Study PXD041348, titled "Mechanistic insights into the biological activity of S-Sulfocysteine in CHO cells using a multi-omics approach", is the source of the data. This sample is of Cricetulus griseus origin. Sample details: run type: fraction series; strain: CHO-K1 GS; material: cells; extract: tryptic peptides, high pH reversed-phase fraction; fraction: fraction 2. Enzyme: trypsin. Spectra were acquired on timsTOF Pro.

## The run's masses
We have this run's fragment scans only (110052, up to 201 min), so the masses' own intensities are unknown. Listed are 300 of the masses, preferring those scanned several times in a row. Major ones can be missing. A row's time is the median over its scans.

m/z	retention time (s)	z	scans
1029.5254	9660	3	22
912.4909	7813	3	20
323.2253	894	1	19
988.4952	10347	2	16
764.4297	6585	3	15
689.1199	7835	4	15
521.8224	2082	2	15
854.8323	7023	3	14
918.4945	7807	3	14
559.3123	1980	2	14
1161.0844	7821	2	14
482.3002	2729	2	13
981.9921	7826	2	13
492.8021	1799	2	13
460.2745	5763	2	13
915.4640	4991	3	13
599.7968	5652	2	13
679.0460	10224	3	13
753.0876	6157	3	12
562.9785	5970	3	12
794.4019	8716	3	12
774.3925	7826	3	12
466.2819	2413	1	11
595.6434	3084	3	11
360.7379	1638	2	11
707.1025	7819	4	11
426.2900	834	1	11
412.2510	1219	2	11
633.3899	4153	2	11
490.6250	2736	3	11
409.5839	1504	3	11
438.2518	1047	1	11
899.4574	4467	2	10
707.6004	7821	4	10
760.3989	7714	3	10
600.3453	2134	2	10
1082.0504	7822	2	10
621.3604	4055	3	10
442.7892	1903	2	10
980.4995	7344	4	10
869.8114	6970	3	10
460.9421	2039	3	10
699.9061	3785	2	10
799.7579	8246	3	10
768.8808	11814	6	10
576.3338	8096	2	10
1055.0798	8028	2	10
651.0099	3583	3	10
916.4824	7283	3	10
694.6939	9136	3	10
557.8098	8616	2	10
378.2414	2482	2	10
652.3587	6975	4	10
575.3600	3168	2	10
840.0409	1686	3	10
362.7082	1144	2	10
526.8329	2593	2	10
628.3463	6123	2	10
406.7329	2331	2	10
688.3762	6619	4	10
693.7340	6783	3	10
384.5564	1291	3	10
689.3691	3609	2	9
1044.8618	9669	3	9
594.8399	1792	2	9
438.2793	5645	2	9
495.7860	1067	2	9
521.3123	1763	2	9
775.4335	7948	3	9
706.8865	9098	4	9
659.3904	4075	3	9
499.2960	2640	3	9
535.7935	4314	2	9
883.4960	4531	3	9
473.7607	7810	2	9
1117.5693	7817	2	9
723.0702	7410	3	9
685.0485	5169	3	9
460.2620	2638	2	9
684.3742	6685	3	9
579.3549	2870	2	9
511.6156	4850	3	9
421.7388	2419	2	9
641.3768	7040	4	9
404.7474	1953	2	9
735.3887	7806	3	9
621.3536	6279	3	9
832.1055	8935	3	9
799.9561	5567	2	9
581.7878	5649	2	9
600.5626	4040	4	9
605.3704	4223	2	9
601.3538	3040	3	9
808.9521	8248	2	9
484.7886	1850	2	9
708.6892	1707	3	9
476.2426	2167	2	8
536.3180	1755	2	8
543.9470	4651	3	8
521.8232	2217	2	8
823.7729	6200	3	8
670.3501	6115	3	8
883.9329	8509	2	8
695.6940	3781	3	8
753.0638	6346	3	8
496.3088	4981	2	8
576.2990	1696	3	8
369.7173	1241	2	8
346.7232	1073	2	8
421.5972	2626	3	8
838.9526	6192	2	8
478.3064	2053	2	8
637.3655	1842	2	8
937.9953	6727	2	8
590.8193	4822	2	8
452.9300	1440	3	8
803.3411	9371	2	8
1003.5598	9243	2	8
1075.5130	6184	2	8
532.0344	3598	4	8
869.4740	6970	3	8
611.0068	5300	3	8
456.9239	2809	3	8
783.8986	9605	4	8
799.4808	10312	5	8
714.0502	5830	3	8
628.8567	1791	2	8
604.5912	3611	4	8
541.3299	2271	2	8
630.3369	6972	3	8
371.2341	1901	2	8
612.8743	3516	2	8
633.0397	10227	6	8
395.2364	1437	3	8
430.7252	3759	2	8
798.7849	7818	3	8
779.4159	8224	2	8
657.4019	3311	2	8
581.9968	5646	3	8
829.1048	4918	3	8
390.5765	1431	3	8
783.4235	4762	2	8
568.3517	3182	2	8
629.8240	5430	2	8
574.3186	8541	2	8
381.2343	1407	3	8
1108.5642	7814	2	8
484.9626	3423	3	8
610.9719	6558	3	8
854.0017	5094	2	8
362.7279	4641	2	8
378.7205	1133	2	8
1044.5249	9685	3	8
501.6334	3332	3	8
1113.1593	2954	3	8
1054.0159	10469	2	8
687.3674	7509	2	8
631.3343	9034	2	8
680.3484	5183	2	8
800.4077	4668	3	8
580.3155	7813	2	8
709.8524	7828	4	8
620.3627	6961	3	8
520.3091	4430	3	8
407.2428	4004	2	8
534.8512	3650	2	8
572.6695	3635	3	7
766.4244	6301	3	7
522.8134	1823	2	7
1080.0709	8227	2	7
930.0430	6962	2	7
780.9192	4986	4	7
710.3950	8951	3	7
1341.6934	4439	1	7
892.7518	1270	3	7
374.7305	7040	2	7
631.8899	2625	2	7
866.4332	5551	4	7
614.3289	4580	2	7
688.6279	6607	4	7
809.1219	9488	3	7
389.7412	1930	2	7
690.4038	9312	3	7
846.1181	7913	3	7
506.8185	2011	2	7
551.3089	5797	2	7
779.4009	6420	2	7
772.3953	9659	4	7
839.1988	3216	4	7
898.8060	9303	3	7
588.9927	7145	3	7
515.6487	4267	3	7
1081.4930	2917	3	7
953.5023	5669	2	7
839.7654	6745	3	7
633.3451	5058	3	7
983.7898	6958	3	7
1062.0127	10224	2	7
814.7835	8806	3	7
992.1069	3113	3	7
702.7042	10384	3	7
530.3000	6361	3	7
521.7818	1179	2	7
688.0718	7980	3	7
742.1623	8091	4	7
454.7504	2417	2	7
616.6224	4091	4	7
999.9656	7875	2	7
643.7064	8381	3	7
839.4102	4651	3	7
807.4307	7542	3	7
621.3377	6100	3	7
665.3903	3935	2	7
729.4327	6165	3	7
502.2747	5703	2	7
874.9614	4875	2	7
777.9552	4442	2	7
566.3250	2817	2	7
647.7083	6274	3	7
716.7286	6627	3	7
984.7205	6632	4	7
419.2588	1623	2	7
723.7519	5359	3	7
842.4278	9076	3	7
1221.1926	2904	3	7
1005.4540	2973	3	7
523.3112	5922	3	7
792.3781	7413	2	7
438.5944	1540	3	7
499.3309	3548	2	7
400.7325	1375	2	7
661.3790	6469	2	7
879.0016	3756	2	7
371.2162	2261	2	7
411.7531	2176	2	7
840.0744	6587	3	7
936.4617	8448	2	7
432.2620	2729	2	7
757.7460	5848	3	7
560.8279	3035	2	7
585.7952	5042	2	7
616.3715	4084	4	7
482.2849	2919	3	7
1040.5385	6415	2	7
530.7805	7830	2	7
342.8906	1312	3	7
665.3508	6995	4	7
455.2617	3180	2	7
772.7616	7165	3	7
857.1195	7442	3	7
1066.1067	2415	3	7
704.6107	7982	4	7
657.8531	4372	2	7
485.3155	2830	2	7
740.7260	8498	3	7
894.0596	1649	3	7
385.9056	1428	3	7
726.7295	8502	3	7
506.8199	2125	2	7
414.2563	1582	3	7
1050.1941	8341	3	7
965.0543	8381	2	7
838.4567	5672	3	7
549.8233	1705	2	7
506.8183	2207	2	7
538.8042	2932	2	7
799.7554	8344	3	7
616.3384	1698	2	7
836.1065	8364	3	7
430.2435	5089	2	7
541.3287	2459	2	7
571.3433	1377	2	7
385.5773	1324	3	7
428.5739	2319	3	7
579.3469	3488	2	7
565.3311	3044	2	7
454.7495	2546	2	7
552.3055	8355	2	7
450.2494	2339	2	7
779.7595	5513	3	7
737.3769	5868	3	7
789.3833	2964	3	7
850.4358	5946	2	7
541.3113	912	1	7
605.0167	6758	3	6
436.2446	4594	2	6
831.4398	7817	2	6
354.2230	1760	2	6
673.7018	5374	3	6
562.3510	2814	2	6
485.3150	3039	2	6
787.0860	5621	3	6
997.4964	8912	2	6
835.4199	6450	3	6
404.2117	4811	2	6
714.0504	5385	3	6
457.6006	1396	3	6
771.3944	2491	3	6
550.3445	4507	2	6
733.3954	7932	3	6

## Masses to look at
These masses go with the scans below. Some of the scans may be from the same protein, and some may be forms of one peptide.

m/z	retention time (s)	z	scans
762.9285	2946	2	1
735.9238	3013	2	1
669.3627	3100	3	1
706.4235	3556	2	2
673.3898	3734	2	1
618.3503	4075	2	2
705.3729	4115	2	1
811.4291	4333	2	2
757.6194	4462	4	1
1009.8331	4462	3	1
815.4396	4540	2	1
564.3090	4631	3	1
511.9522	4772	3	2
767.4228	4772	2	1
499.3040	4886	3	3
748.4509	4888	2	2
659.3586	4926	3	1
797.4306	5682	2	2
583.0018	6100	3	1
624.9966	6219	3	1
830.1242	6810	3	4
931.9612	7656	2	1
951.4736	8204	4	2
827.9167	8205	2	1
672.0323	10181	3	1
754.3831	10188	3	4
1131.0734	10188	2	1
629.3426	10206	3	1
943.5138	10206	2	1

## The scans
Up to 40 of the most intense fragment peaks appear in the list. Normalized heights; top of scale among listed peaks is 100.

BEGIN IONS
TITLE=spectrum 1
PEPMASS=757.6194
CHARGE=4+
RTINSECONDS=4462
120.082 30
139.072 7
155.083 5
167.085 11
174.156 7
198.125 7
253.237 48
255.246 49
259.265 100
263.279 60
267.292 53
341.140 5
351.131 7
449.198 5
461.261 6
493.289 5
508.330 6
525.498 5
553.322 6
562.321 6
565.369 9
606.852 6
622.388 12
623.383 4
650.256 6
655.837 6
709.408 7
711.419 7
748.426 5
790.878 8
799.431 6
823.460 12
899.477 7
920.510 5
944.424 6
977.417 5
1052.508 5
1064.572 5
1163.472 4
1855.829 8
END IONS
Peak assignments:
565.369,y3 +GGK[TMTpro]
622.388,y4 +G
709.408,y5 +S
823.460,y7 +GG
920.510,y8 +P
1064.572,y10 +SG
493.289,b2 +[TMTpro]-TS
748.426,y6-H2O
562.321,b3-H2O
120.082,immonium F
ID: [TMTpro]-TSSFAEPGGGGGGGGGGPGGSASGPGGSGGGK[TMTpro], toss-up, 60% or something unlisted, toss-up, 40%

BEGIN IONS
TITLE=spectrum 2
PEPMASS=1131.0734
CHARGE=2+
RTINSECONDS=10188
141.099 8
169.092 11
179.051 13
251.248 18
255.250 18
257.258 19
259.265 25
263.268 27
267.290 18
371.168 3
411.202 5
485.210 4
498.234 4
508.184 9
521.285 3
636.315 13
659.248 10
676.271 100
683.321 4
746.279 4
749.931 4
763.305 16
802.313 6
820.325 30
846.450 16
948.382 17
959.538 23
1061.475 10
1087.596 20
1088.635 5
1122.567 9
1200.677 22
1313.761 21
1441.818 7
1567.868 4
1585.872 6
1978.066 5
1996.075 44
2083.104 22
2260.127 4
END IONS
Peak assignments:
179.051,y1 +C[Carbamidomethyl]
508.184,y4 +NQS
676.271,y6 +PA
763.305,y7 +S
820.325,y8 +G
948.382,y9 +Q
1061.475,y10 +L
521.285,b2 +[TMTpro]-TD
636.315,b3 +D
846.450,b5 +PL
959.538,b6 +L
1087.596,b7 +Q
1200.677,b8 +L
1313.761,b9 +L
1441.818,b10 +Q
1585.872,b12 +GS
1996.075,b16
2083.104,b17 +S
659.248,y6-NH3
746.279,y7-NH3
802.313,y8-H2O
1567.868,b12-H2O
1978.066,b16-H2O
1122.567,p-NH3++
498.234,int(PANQS)
ID: [TMTpro]-TDDPLLQLLQGSPANQSC[Carbamidomethyl], near certain, 99%

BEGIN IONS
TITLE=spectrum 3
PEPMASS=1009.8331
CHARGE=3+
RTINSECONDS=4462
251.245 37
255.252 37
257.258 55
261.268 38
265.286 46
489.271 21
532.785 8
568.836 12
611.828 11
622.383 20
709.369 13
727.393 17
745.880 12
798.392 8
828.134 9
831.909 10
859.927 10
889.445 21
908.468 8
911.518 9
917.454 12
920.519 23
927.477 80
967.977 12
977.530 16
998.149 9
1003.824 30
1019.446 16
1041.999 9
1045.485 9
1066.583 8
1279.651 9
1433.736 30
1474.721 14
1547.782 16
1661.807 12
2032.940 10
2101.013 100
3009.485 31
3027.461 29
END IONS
Peak assignments:
622.383,y4
920.519,y8
977.530,y9 +G
489.271,y9++
532.785,y10++ +S
611.828,y12++ +SA
1279.651,y13 +G
1433.736,y15 +PG
745.880,y16++ +G
1547.782,y17 +G
1661.807,y19 +GG
859.927,y20++ +G
2101.013,y26
727.393,b4
927.477,b6 +AE
1041.999,y26-H2O++
2032.940,b23-H2O
1003.824,p-H2O+++
3027.461,p
ID: [TMTpro]-TSSFAEPGGGGGGGGGGPGGSASGPGGSGGGK[TMTpro], very likely, 90%

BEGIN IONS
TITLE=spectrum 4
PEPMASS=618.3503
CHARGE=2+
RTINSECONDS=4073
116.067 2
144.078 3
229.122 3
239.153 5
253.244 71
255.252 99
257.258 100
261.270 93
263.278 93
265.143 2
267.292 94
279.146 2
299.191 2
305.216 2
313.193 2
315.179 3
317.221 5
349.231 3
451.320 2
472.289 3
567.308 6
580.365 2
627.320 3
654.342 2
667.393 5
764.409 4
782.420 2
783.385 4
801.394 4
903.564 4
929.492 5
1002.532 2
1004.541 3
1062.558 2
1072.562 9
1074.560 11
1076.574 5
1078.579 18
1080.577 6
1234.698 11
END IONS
Peak assignments:
472.289,y4
764.409,b5
305.216,whole tag
ID: [TMTpro]-ASVSDLSPR, toss-up, 60% or something unlisted, toss-up, 40%

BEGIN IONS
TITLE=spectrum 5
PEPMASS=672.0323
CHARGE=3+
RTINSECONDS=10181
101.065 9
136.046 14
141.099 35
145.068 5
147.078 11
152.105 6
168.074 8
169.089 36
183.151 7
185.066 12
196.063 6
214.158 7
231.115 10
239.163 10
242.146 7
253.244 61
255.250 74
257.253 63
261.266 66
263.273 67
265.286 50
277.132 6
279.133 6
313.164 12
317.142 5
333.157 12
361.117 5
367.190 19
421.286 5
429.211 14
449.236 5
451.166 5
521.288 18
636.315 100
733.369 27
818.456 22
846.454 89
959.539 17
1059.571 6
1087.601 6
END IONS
Relative to scan 2, this peptide measures about 247.06 Da lighter. Shared peaks include scan 2's b2, b3, b5, b6 and b7. Shifted by that mass: scan 2's y6 to 429.211 (y4 here).
Peak assignments:
147.078,y1 +Q
429.211,y4 +PAN
521.288,b2 +[TMTpro]-TD
636.315,b3 +D
733.369,b4 +P
846.454,b5 +L
959.539,b6 +L
1087.601,b7 +Q
818.456,a5
ID: [TMTpro]-TDDPLLQLLQGSPANQ, near certain, 99%

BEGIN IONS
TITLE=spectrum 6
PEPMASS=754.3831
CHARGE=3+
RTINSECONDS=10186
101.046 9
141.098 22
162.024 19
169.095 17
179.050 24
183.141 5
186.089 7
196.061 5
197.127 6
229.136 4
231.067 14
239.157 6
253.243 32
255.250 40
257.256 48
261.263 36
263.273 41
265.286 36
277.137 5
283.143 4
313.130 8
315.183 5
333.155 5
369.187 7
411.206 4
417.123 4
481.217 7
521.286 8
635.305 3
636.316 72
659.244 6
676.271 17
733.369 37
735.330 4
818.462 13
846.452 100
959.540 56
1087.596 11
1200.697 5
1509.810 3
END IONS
The same neutral mass as scan 2, in a different charge state and at about the same time. The peaks in common include scan 2's b2, b3, b5, b6, b7, y1 and y6.
Peak assignments:
179.050,y1 +C[Carbamidomethyl]
676.271,y6
521.286,b2 +[TMTpro]-TD
636.316,b3 +D
733.369,b4 +P
846.452,b5 +L
959.540,b6 +L
1087.596,b7 +Q
659.244,y6-NH3
818.462,a5
186.089,int(QG)
ID: [TMTpro]-TDDPLLQLLQGSPANQSC[Carbamidomethyl], near certain, 99%

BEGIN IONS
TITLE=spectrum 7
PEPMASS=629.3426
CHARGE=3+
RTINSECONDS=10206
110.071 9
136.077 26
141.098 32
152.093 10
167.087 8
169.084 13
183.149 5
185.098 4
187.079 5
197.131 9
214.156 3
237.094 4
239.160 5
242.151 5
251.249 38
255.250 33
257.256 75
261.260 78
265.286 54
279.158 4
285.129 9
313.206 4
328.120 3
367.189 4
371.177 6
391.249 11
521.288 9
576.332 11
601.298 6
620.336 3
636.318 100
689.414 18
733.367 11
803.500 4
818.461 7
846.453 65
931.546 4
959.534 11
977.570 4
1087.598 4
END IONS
Compared with scan 5, this peptide measures about 128.07 Da lighter. Recurring here: scan 5's b2, b3, b4, b5, b6 and b7.
Peak assignments:
521.288,b2 +[TMTpro]-TD
636.318,b3 +D
733.367,b4 +P
846.453,b5 +L
959.534,b6 +L
1087.598,b7 +Q
818.461,a5
931.546,a6
ID: [TMTpro]-TDDPLLQLLQGSPAN, likely, 75% or something unlisted, long shot, 25%

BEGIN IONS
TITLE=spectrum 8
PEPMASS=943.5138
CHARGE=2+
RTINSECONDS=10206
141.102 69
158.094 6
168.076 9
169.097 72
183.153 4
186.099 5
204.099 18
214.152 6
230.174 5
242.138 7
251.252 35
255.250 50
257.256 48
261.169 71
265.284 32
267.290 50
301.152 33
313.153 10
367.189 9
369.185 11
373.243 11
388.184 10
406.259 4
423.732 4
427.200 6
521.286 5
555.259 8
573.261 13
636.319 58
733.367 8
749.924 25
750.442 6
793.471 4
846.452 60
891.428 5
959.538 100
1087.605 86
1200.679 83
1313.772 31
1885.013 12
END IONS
Against scan 5, the neutral mass is about 128.06 Da lighter. Recurring here: that scan's b2, b3, b4, b5, b6 and b7. Shifted by that mass: that scan's y4 to 301.152 (y3 here).
Peak assignments:
204.099,y2 +AN
301.152,y3 +P
388.184,y4 +S
573.261,y6 +QG
406.259,b1 +[TMTpro]-T
521.286,b2 +D
636.319,b3 +D
733.367,b4 +P
846.452,b5 +L
959.538,b6 +L
1087.605,b7 +Q
1200.679,b8 +L
1313.772,b9 +L
427.200,y5-H2O
555.259,y6-H2O
141.102,int(PA-CO)
169.097,int(PA)
313.153,int(GSPA)
ID: [TMTpro]-TDDPLLQLLQGSPAN, near certain, 99%

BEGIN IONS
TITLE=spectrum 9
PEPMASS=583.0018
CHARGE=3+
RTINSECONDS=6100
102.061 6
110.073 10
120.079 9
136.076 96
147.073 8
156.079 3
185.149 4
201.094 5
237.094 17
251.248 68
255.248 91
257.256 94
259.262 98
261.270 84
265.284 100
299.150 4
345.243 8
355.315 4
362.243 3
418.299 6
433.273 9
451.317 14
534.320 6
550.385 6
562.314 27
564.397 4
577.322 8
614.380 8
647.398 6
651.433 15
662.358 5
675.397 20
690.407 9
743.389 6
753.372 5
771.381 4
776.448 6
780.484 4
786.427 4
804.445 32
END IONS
Peak assignments:
451.317,y1 +K[TMTpro]
564.397,y2 +L
651.433,y3 +S
780.484,y4 +E
362.243,b1 +[TMTpro]-G
433.273,b2 +A
562.314,b3 +E
675.397,b4 +L
804.445,b5 +E
786.427,b5-H2O
534.320,a3
776.448,a5
577.322,p-NH3+++
136.076,immonium Y
ID: [TMTpro]-GAELEYESLK[TMTpro], very likely, 90%

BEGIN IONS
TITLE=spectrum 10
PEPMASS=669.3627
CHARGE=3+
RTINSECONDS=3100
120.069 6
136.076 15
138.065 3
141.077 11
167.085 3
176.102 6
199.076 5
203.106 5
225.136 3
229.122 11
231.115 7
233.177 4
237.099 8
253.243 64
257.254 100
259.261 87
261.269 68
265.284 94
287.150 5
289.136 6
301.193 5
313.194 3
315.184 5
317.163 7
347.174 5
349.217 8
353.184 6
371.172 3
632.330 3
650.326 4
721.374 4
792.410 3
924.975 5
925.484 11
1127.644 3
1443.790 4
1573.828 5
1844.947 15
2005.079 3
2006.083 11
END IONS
Peak assignments:
1127.644,y8
1443.790,y12
650.326,b3 +[TMTpro]-EES
721.374,b4 +A
792.410,b5 +A
632.330,b3-H2O
2006.083,p
136.076,immonium Y
ID: [TMTpro]-EESAASGGAAYTK[TMTpro]R, very likely, 90%

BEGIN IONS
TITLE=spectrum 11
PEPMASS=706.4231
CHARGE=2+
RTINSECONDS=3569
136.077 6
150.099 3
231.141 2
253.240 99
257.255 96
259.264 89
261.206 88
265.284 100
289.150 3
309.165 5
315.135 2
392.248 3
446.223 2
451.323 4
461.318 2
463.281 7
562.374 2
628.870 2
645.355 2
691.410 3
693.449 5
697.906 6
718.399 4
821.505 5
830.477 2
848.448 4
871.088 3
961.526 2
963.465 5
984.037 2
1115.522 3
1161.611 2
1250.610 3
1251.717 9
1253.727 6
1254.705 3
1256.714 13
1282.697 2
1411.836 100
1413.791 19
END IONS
Peak assignments:
451.323,y1 +K[TMTpro]
693.449,y3 +EL
821.505,y4 +Q
392.248,b1 +[TMTpro]-S
463.281,b2 +A
848.448,b5 +QQE
961.526,b6 +L
697.906,p-NH3++
1411.836,p
ID: [TMTpro]-SAQQELK[TMTpro], very likely, 90%

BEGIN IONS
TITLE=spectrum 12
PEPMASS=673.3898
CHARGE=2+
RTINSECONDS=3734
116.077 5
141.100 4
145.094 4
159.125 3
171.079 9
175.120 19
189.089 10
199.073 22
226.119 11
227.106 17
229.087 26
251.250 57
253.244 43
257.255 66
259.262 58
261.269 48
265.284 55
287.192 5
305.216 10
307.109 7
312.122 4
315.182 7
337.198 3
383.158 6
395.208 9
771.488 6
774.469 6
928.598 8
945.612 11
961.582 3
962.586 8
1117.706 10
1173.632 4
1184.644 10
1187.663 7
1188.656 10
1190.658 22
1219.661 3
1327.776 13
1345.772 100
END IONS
Peak assignments:
175.120,y1 +R
945.612,y5
1117.706,y7 +TA
928.598,y5-NH3
312.122,b3-H2O
383.158,b4-H2O
1345.772,p
305.216,whole tag
ID: [Acetyl]-ADTAPQLK[TMTpro]R, very likely, 90%

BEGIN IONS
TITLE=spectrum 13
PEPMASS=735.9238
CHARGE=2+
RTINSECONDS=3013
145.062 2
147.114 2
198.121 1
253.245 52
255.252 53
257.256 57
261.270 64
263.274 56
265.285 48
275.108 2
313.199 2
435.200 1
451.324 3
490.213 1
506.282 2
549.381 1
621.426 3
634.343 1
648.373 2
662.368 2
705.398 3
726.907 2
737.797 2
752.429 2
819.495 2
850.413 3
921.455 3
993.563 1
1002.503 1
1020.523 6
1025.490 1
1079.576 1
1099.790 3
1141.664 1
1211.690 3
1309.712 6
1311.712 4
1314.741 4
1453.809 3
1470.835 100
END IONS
Peak assignments:
451.324,y1 +K[TMTpro]
621.426,y3 +AV
1079.576,y7
506.282,b2 +[TMTpro]-SN
634.343,b3 +Q
850.413,b5 +TD
921.455,b6 +A
1020.523,b7 +V
819.495,y5-H2O
1002.503,b7-H2O
726.907,p-H2O++
1470.835,p
ID: [TMTpro]-SNQTDAVK[TMTpro], very likely, 90%

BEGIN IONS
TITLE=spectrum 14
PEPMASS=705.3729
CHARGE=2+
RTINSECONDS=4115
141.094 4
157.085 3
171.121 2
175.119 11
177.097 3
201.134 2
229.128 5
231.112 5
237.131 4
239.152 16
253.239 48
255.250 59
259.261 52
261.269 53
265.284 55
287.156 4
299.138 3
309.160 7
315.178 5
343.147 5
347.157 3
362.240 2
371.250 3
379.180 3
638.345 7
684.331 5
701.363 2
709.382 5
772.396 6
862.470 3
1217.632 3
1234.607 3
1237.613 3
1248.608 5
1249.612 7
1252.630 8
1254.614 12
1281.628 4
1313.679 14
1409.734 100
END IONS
Peak assignments:
175.119,y1 +R
701.363,y7
772.396,y8 +A
362.240,b1 +[TMTpro]-G
638.345,b3 +FE
709.382,b4 +A
684.331,y7-NH3
1217.632,b10-H2O
1409.734,p
ID: [TMTpro]-GFEAPGSGVER, toss-up, 60% or something unlisted, toss-up, 40%

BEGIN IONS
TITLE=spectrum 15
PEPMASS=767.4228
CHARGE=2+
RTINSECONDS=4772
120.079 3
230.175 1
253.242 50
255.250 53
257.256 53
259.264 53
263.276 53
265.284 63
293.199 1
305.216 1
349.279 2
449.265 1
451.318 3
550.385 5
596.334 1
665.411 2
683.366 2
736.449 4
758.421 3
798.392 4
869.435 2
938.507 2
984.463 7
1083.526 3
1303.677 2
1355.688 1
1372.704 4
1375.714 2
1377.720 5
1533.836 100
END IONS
Peak assignments:
451.318,y1 +K[TMTpro]
550.385,y2 +V
665.411,y3 +D
736.449,y4 +A
938.507,y6 +SD
449.265,b2 +[TMTpro]-GS
596.334,b3 +F
683.366,b4 +S
798.392,b5 +D
869.435,b6 +A
984.463,b7 +D
1083.526,b8 +V
758.421,p-H2O++
1533.836,p
120.079,immonium F
ID: [TMTpro]-GSFSDADVK[TMTpro], very likely, 90%

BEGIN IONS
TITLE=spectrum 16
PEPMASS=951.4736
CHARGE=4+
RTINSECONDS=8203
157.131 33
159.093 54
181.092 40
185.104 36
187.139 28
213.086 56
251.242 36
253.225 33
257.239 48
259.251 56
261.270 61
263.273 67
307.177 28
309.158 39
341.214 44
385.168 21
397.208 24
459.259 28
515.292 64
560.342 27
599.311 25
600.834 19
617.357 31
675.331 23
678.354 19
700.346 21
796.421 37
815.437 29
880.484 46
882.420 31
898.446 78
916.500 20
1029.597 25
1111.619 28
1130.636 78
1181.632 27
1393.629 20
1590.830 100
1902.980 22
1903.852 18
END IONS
Peak assignments:
515.292,y5
560.342,b3 +[TMTpro]-SPA
617.357,b4 +G
916.500,b7 +PTT
1029.597,b8 +L
1130.636,b9 +T
1590.830,b14
599.311,y6-NH3
882.420,y9-NH3
159.093,immonium W
ID: [TMTpro]-SPAGPTTLTSSSQALTETQSGPDWQAPDATPTLAN, toss-up, 60% or something unlisted, toss-up, 40%

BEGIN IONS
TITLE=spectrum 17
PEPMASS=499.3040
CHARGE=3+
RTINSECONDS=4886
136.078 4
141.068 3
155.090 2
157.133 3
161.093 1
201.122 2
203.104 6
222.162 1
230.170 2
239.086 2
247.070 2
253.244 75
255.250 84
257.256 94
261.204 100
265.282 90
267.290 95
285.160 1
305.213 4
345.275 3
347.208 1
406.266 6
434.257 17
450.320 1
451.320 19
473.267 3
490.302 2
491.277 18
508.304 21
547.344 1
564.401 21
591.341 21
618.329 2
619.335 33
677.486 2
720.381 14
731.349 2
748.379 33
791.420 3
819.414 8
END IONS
Peak assignments:
451.320,y1 +K[TMTpro]
564.401,y2 +L
677.486,y3 +I
434.257,b1 +[TMTpro]-E
491.277,b2 +G
619.335,b3 +Q
748.379,b4 +E
819.414,b5 +A
473.267,b2-H2O
731.349,b4-NH3
591.341,a3
720.381,a4
791.420,a5
305.213,whole tag
ID: [TMTpro]-EGQEAILK[TMTpro], near certain, 99%

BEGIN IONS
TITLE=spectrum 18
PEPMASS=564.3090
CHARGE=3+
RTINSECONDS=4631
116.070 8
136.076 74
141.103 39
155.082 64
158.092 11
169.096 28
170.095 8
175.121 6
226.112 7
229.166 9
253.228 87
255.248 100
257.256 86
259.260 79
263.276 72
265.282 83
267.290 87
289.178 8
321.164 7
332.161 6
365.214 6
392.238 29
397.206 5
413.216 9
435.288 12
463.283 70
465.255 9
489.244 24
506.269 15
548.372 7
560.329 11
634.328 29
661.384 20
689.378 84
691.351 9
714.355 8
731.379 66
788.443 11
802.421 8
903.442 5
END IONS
Peak assignments:
175.121,y1 +R
506.269,y4 +PAY
634.328,y6 +GA
731.379,y7 +P
802.421,y8 +A
463.283,b2 +[TMTpro]-SA
560.329,b3 +P
689.378,b4 +E
788.443,b5 +V
158.092,y1-NH3
489.244,y4-NH3
714.355,y7-NH3
435.288,a2
661.384,a4
332.161,int(PAY)
397.206,int(APEV)
136.076,immonium Y
ID: [TMTpro]-SAPEVTAPGAPAYR, near certain, 99%

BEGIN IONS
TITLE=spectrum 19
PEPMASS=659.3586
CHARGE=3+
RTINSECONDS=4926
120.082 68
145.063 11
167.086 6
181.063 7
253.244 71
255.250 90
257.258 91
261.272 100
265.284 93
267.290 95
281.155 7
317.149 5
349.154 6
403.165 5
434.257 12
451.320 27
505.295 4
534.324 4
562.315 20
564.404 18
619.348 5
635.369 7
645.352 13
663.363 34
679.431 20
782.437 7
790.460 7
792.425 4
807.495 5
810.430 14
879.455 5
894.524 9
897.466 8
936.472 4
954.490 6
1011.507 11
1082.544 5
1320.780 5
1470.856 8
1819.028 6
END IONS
Peak assignments:
451.320,y1 +K[TMTpro]
564.404,y2 +I
679.431,y3 +D
807.495,y4 +Q
894.524,y5 +S
434.257,b1 +[TMTpro]-E
562.315,b2 +Q
663.363,b3 +T
810.430,b4 +F
897.466,b5 +S
954.490,b6 +G
1011.507,b7 +G
1082.544,b8 +A
790.460,y4-NH3
645.352,b3-H2O
792.425,b4-H2O
879.455,b5-H2O
936.472,b6-H2O
534.324,a2
635.369,a3
782.437,a4
120.082,immonium F
ID: [TMTpro]-EQTFSGGASQDIK[TMTpro], near certain, 99%

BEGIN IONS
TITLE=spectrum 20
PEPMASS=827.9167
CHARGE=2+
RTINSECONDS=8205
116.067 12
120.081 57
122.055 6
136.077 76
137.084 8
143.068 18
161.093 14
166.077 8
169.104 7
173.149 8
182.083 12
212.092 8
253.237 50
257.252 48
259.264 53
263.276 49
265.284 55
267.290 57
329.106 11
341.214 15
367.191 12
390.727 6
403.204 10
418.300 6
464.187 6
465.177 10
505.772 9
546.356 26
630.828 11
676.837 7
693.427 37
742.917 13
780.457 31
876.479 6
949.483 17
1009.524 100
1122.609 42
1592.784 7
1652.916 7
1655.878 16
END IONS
Peak assignments:
182.083,y1 +Y
418.300,b1 +[TMTpro]-L
546.356,b2 +Q
693.427,b3 +F
780.457,b4 +S
1009.524,b6 +ND
1122.609,b7 +I
876.479,b5-H2O
120.081,immonium F
136.077,immonium Y
ID: [TMTpro]-LQFSNDIYSTY, near certain, 99%

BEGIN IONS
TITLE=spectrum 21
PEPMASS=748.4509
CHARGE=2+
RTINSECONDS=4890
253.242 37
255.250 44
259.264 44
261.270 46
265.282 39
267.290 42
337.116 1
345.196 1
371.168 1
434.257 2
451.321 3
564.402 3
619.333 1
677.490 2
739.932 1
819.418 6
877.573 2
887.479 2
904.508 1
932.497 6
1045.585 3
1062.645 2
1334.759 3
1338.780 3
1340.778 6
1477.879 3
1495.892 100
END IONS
Same neutral mass as scan 17, in a different charge state and at about the same time. The peaks in common include scan 17's b1, b3, b5, y1, y2 and y3.
Peak assignments:
451.321,y1 +K[TMTpro]
564.402,y2 +L
677.490,y3 +I
877.573,y5 +EA
1062.645,y7 +GQ
434.257,b1 +[TMTpro]-E
619.333,b3 +GQ
819.418,b5 +EA
932.497,b6 +I
1045.585,b7 +L
904.508,a6
739.932,p-NH3++
1495.892,p
ID: [TMTpro]-EGQEAILK[TMTpro], very likely, 90%

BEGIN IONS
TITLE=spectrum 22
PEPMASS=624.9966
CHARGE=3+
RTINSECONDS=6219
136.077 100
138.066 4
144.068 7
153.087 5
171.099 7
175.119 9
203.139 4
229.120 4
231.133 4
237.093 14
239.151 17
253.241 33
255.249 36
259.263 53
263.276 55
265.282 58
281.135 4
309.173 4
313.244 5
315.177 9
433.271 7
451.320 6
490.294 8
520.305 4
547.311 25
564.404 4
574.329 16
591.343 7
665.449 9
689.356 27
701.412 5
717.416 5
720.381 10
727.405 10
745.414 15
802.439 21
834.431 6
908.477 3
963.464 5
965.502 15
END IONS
Peak assignments:
175.119,y1 +R
574.329,y5
689.356,y6 +D
802.439,y7 +I
965.502,y8 +Y
433.271,b1 +[TMTpro]-Q
490.294,b2 +G
547.311,b3 +G
745.414,b5 +PT
908.477,b6 +Y
727.405,b5-H2O
717.416,a5
136.077,immonium Y
ID: [TMTpro]-QGGPTYYIDTNALR, near certain, 99%
Further peaks fit a co-eluting peptide: [TMTpro]-TNAENEFVTIK[TMTpro], charge 3, m/z 625.35; its peaks: y1 451.320, b2 520.305, y2 564.404, b3 591.343, y3 665.449, b4 720.381, b5 834.431, b6 963.464

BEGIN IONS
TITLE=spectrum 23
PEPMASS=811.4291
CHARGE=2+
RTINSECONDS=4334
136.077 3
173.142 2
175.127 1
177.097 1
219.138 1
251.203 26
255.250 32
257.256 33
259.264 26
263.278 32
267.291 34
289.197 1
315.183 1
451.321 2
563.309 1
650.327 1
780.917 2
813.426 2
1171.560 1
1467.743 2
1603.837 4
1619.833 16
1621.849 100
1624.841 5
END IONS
Peak assignments:
451.321,y1 +K[TMTpro]
563.309,b2 +[TMTpro]-EE
650.327,b3 +S
1171.560,b8
1621.849,p
ID: [TMTpro]-EESTTGFDK[TMTpro], very likely, 90%

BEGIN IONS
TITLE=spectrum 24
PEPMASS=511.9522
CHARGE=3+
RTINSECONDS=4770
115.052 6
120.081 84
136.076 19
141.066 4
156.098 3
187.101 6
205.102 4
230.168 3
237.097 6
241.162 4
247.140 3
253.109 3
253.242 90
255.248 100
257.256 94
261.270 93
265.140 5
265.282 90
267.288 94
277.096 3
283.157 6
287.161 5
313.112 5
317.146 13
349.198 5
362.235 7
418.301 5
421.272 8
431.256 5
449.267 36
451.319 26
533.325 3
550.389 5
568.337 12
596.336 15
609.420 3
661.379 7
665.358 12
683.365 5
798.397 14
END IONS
The same neutral mass as scan 15, in a different charge state and at about the same time. The peaks in common include that scan's b2, b3, b4, b5, y1 and y2.
Peak assignments:
451.319,y1 +K[TMTpro]
550.389,y2 +V
362.235,b1 +[TMTpro]-G
449.267,b2 +S
596.336,b3 +F
683.365,b4 +S
798.397,b5 +D
431.256,b2-H2O
665.358,b4-H2O
421.272,a2
568.337,a3
120.081,immonium F
ID: [TMTpro]-GSFSDADVK[TMTpro], near certain, 99%

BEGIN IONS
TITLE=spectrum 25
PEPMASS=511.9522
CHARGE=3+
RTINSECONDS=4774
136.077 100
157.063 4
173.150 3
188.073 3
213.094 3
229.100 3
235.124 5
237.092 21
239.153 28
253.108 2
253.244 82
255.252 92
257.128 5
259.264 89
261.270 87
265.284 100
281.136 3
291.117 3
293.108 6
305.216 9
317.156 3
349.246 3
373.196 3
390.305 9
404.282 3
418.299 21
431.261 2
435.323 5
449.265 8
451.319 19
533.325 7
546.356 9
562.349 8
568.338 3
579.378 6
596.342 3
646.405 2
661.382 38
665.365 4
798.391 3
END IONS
Same precursor as scan 24 and at about the same time. The peaks in common include that scan's b2, b3, b5 and y1.
Peak assignments:
451.319,y1 +K[TMTpro]
449.265,b2 +[TMTpro]-GS
596.342,b3 +F
798.391,b5 +SD
431.261,b2-H2O
665.365,b4-H2O
568.338,a3
305.216,whole tag
ID: [TMTpro]-GSFSDADVK[TMTpro], very likely, 90%

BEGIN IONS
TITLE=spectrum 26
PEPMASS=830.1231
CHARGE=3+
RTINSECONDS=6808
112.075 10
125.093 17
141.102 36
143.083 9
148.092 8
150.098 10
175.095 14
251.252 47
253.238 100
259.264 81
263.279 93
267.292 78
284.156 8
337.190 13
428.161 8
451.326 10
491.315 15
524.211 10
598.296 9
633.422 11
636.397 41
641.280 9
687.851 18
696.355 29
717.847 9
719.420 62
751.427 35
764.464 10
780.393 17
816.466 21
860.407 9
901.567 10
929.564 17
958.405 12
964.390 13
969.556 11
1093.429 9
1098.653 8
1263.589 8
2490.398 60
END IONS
Peak assignments:
451.326,y1 +K[TMTpro]
636.397,y4 +GGA
751.427,y5 +D
696.355,y12++
780.393,y14++ +PA
491.315,b2 +[TMTpro]-SV
719.420,b4 +ID
816.466,b5 +P
929.564,b6 +I
687.851,y12-NH3++
901.567,a6
ID: [TMTpro]-SVIDPIPAPAGDSNVDGGAK[TMTpro], very likely, 90%

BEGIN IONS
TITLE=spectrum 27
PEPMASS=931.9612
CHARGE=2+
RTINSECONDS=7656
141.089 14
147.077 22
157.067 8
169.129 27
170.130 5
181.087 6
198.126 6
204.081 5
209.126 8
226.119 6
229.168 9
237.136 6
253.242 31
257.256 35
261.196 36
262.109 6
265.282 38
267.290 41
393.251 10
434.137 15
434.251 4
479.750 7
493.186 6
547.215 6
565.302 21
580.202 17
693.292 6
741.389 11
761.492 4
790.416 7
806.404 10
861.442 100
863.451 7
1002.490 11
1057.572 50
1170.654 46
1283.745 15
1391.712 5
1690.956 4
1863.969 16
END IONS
Peak assignments:
147.077,y1 +Q
580.202,y5
693.292,y6 +I
1002.490,y9 +PVL
434.251,b1 +[TMTpro]-E
565.302,b2 +M
790.416,b4 +PQ
861.442,b5 +A
1057.572,b7 +PV
1170.654,b8 +L
1283.745,b9 +I
198.126,int(PQ-CO)
226.119,int(PQ)
434.137,int(SC[Carbamidomethyl]AD)
ID: [TMTpro]-EMPQAPVLISC[Carbamidomethyl]ADQ, very likely, 90%

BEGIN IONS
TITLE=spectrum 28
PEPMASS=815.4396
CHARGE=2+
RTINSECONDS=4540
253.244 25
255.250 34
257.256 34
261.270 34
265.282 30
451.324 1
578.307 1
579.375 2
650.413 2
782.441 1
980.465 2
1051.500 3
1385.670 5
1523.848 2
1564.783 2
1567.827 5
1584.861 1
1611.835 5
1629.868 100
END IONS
Peak assignments:
451.324,y1 +K[TMTpro]
579.375,y2 +Q
650.413,y3 +A
578.307,b3 +[TMTpro]-GTD
980.465,b6 +DTW
1051.500,b7 +A
1629.868,p
ID: [TMTpro]-GTDDTWAQK[TMTpro], very likely, 90%

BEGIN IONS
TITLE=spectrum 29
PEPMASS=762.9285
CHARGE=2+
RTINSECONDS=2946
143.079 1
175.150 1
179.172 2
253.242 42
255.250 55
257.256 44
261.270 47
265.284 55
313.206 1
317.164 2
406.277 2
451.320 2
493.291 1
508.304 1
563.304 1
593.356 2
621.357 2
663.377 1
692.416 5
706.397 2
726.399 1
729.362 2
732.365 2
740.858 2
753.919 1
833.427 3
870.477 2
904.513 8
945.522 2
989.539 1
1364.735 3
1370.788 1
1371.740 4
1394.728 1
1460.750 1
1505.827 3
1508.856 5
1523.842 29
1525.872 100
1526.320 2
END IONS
Peak assignments:
451.320,y1 +K[TMTpro]
692.416,y4 +GPS
904.513,y6 +PD
493.291,b2 +[TMTpro]-TS
621.357,b3 +Q
833.427,b5 +PD
593.356,a3
753.919,p-H2O++
ID: [TMTpro]-TSQPDGPSK[TMTpro], very likely, 90%

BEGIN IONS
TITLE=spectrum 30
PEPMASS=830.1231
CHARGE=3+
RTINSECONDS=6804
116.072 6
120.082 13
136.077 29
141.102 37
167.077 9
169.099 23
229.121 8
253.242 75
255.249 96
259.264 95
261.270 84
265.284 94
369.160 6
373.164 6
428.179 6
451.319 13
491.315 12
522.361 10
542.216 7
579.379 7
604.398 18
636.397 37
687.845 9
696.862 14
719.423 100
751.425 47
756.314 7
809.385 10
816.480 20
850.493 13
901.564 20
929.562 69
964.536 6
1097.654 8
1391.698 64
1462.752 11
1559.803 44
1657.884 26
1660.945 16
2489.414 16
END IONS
Same precursor as scan 26 and at about the same time. Recurring here: scan 26's b2, b4, b5, b6, y1, y4 and y5.
Peak assignments:
451.319,y1 +K[TMTpro]
522.361,y2 +A
579.379,y3 +G
636.397,y4 +G
751.425,y5 +D
850.493,y6 +V
964.536,y7 +N
1391.698,y12
1462.752,y13 +A
1559.803,y14 +P
491.315,b2 +[TMTpro]-SV
604.398,b3 +I
719.423,b4 +D
816.480,b5 +P
929.562,b6 +I
1097.654,b8 +PA
687.845,y12-NH3++
901.564,a6
428.179,int(PAGDS)
542.216,int(PAGDSN)
ID: [TMTpro]-SVIDPIPAPAGDSNVDGGAK[TMTpro], near certain, 99%

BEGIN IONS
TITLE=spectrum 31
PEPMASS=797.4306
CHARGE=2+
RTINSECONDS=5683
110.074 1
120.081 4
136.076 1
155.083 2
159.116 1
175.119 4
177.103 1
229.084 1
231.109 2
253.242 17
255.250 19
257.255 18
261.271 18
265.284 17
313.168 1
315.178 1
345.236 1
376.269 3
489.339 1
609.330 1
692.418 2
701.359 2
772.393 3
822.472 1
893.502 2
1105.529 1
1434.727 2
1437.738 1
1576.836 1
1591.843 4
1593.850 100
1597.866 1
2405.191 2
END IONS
Peak assignments:
175.119,y1 +R
701.359,y7
772.393,y8 +A
1105.529,y11 +GFE
489.339,b2 +[TMTpro]-AL
822.472,b5 +GFE
893.502,b6 +A
1593.850,p
120.081,immonium F
ID: [TMTpro]-ALGFEAPGSGVER, very likely, 85% or something unlisted, long shot, 15%

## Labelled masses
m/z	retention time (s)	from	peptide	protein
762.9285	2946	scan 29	[TMTpro]-TSQPDGPSK[TMTpro]	Bbx
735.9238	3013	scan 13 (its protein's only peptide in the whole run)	[TMTpro]-SNQTDAVK[TMTpro]	Tubgcp4 (rests on one peptide)
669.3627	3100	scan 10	[TMTpro]-EESAASGGAAYTK[TMTpro]R	Thrap3
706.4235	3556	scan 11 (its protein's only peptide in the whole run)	[TMTpro]-SAQQELK[TMTpro]	Small vasohibin-binding protein (G3HFF2) (rests on one peptide)
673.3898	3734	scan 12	[Acetyl]-ADTAPQLK[TMTpro]R	Dcps
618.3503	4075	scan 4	[TMTpro]-ASVSDLSPR (uncertain)	Thrap3, if the peptide is right
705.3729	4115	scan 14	[TMTpro]-GFEAPGSGVER (uncertain)	Dcps, if the peptide is right
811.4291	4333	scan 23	[TMTpro]-EESTTGFDK[TMTpro]	Thrap3
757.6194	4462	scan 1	[TMTpro]-TSSFAEPGGGGGGGGGGPGGSASGPGGSGGGK[TMTpro] (uncertain)	Gsk3a, if the peptide is right
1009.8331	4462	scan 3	[TMTpro]-TSSFAEPGGGGGGGGGGPGGSASGPGGSGGGK[TMTpro]	Gsk3a
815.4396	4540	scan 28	[TMTpro]-GTDDTWAQK[TMTpro]	Myo5a
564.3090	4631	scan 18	[TMTpro]-SAPEVTAPGAPAYR	Myo5a
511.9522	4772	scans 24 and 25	[TMTpro]-GSFSDADVK[TMTpro]	Thrap3
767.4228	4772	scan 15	[TMTpro]-GSFSDADVK[TMTpro]	Thrap3
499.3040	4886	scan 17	[TMTpro]-EGQEAILK[TMTpro]	Dcps
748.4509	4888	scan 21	[TMTpro]-EGQEAILK[TMTpro]	Dcps
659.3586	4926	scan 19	[TMTpro]-EQTFSGGASQDIK[TMTpro]	Thrap3
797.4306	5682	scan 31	[TMTpro]-ALGFEAPGSGVER	Dcps
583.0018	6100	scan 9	[TMTpro]-GAELEYESLK[TMTpro]	Myo5a
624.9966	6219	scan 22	[TMTpro]-QGGPTYYIDTNALR	Actl6a
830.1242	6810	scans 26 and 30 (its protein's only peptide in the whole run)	[TMTpro]-SVIDPIPAPAGDSNVDGGAK[TMTpro]	Pak2 (rests on one peptide)
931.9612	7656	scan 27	[TMTpro]-EMPQAPVLISC[Carbamidomethyl]ADQ	Bbx
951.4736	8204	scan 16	[TMTpro]-SPAGPTTLTSSSQALTETQSGPDWQAPDATPTLAN (uncertain)	Gsk3a, if the peptide is right
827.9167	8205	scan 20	[TMTpro]-LQFSNDIYSTY	Dcps
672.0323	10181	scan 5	[TMTpro]-TDDPLLQLLQGSPANQ	Dcps
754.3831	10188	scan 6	[TMTpro]-TDDPLLQLLQGSPANQSC[Carbamidomethyl]	Dcps
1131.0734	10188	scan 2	[TMTpro]-TDDPLLQLLQGSPANQSC[Carbamidomethyl]	Dcps
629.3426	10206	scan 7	[TMTpro]-TDDPLLQLLQGSPAN (uncertain)	Dcps, if the peptide is right
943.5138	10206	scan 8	[TMTpro]-TDDPLLQLLQGSPAN	Dcps

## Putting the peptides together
- Scans 2, 5, 6, 8, 12, 17, 20, 21 and 31: 7 peptides of m7GpppX diphosphatase (Dcps, G3HFJ1). These scans cover residues 2-10, 105-115, 246-253, 281-293 and 322-339 of its 339 residues. Scans 7 and 14 may belong here too.
- Scans 9, 18 and 28: 3 peptides of Unconventional myosin-Va (Myo5a, A0A8C2M936). These scans cover residues 518-526, 1198-1207 and 1233-1246 of its 1877 residues.
- Scans 10, 15, 19, 23, 24 and 25: 4 peptides of Thyroid hormone receptor-associated protein 3 (Thrap3, A0A8C2LF43). These scans cover residues 203-215, 334-347, 376-384 and 801-809 of its 952 residues. Scan 4 may belong here too.
- Scans 27 and 29: 2 peptides of HMG box transcription factor BBX (Bbx, A0A9J7JPA7). These scans cover residues 255-263 and 924-937 of its 937 residues.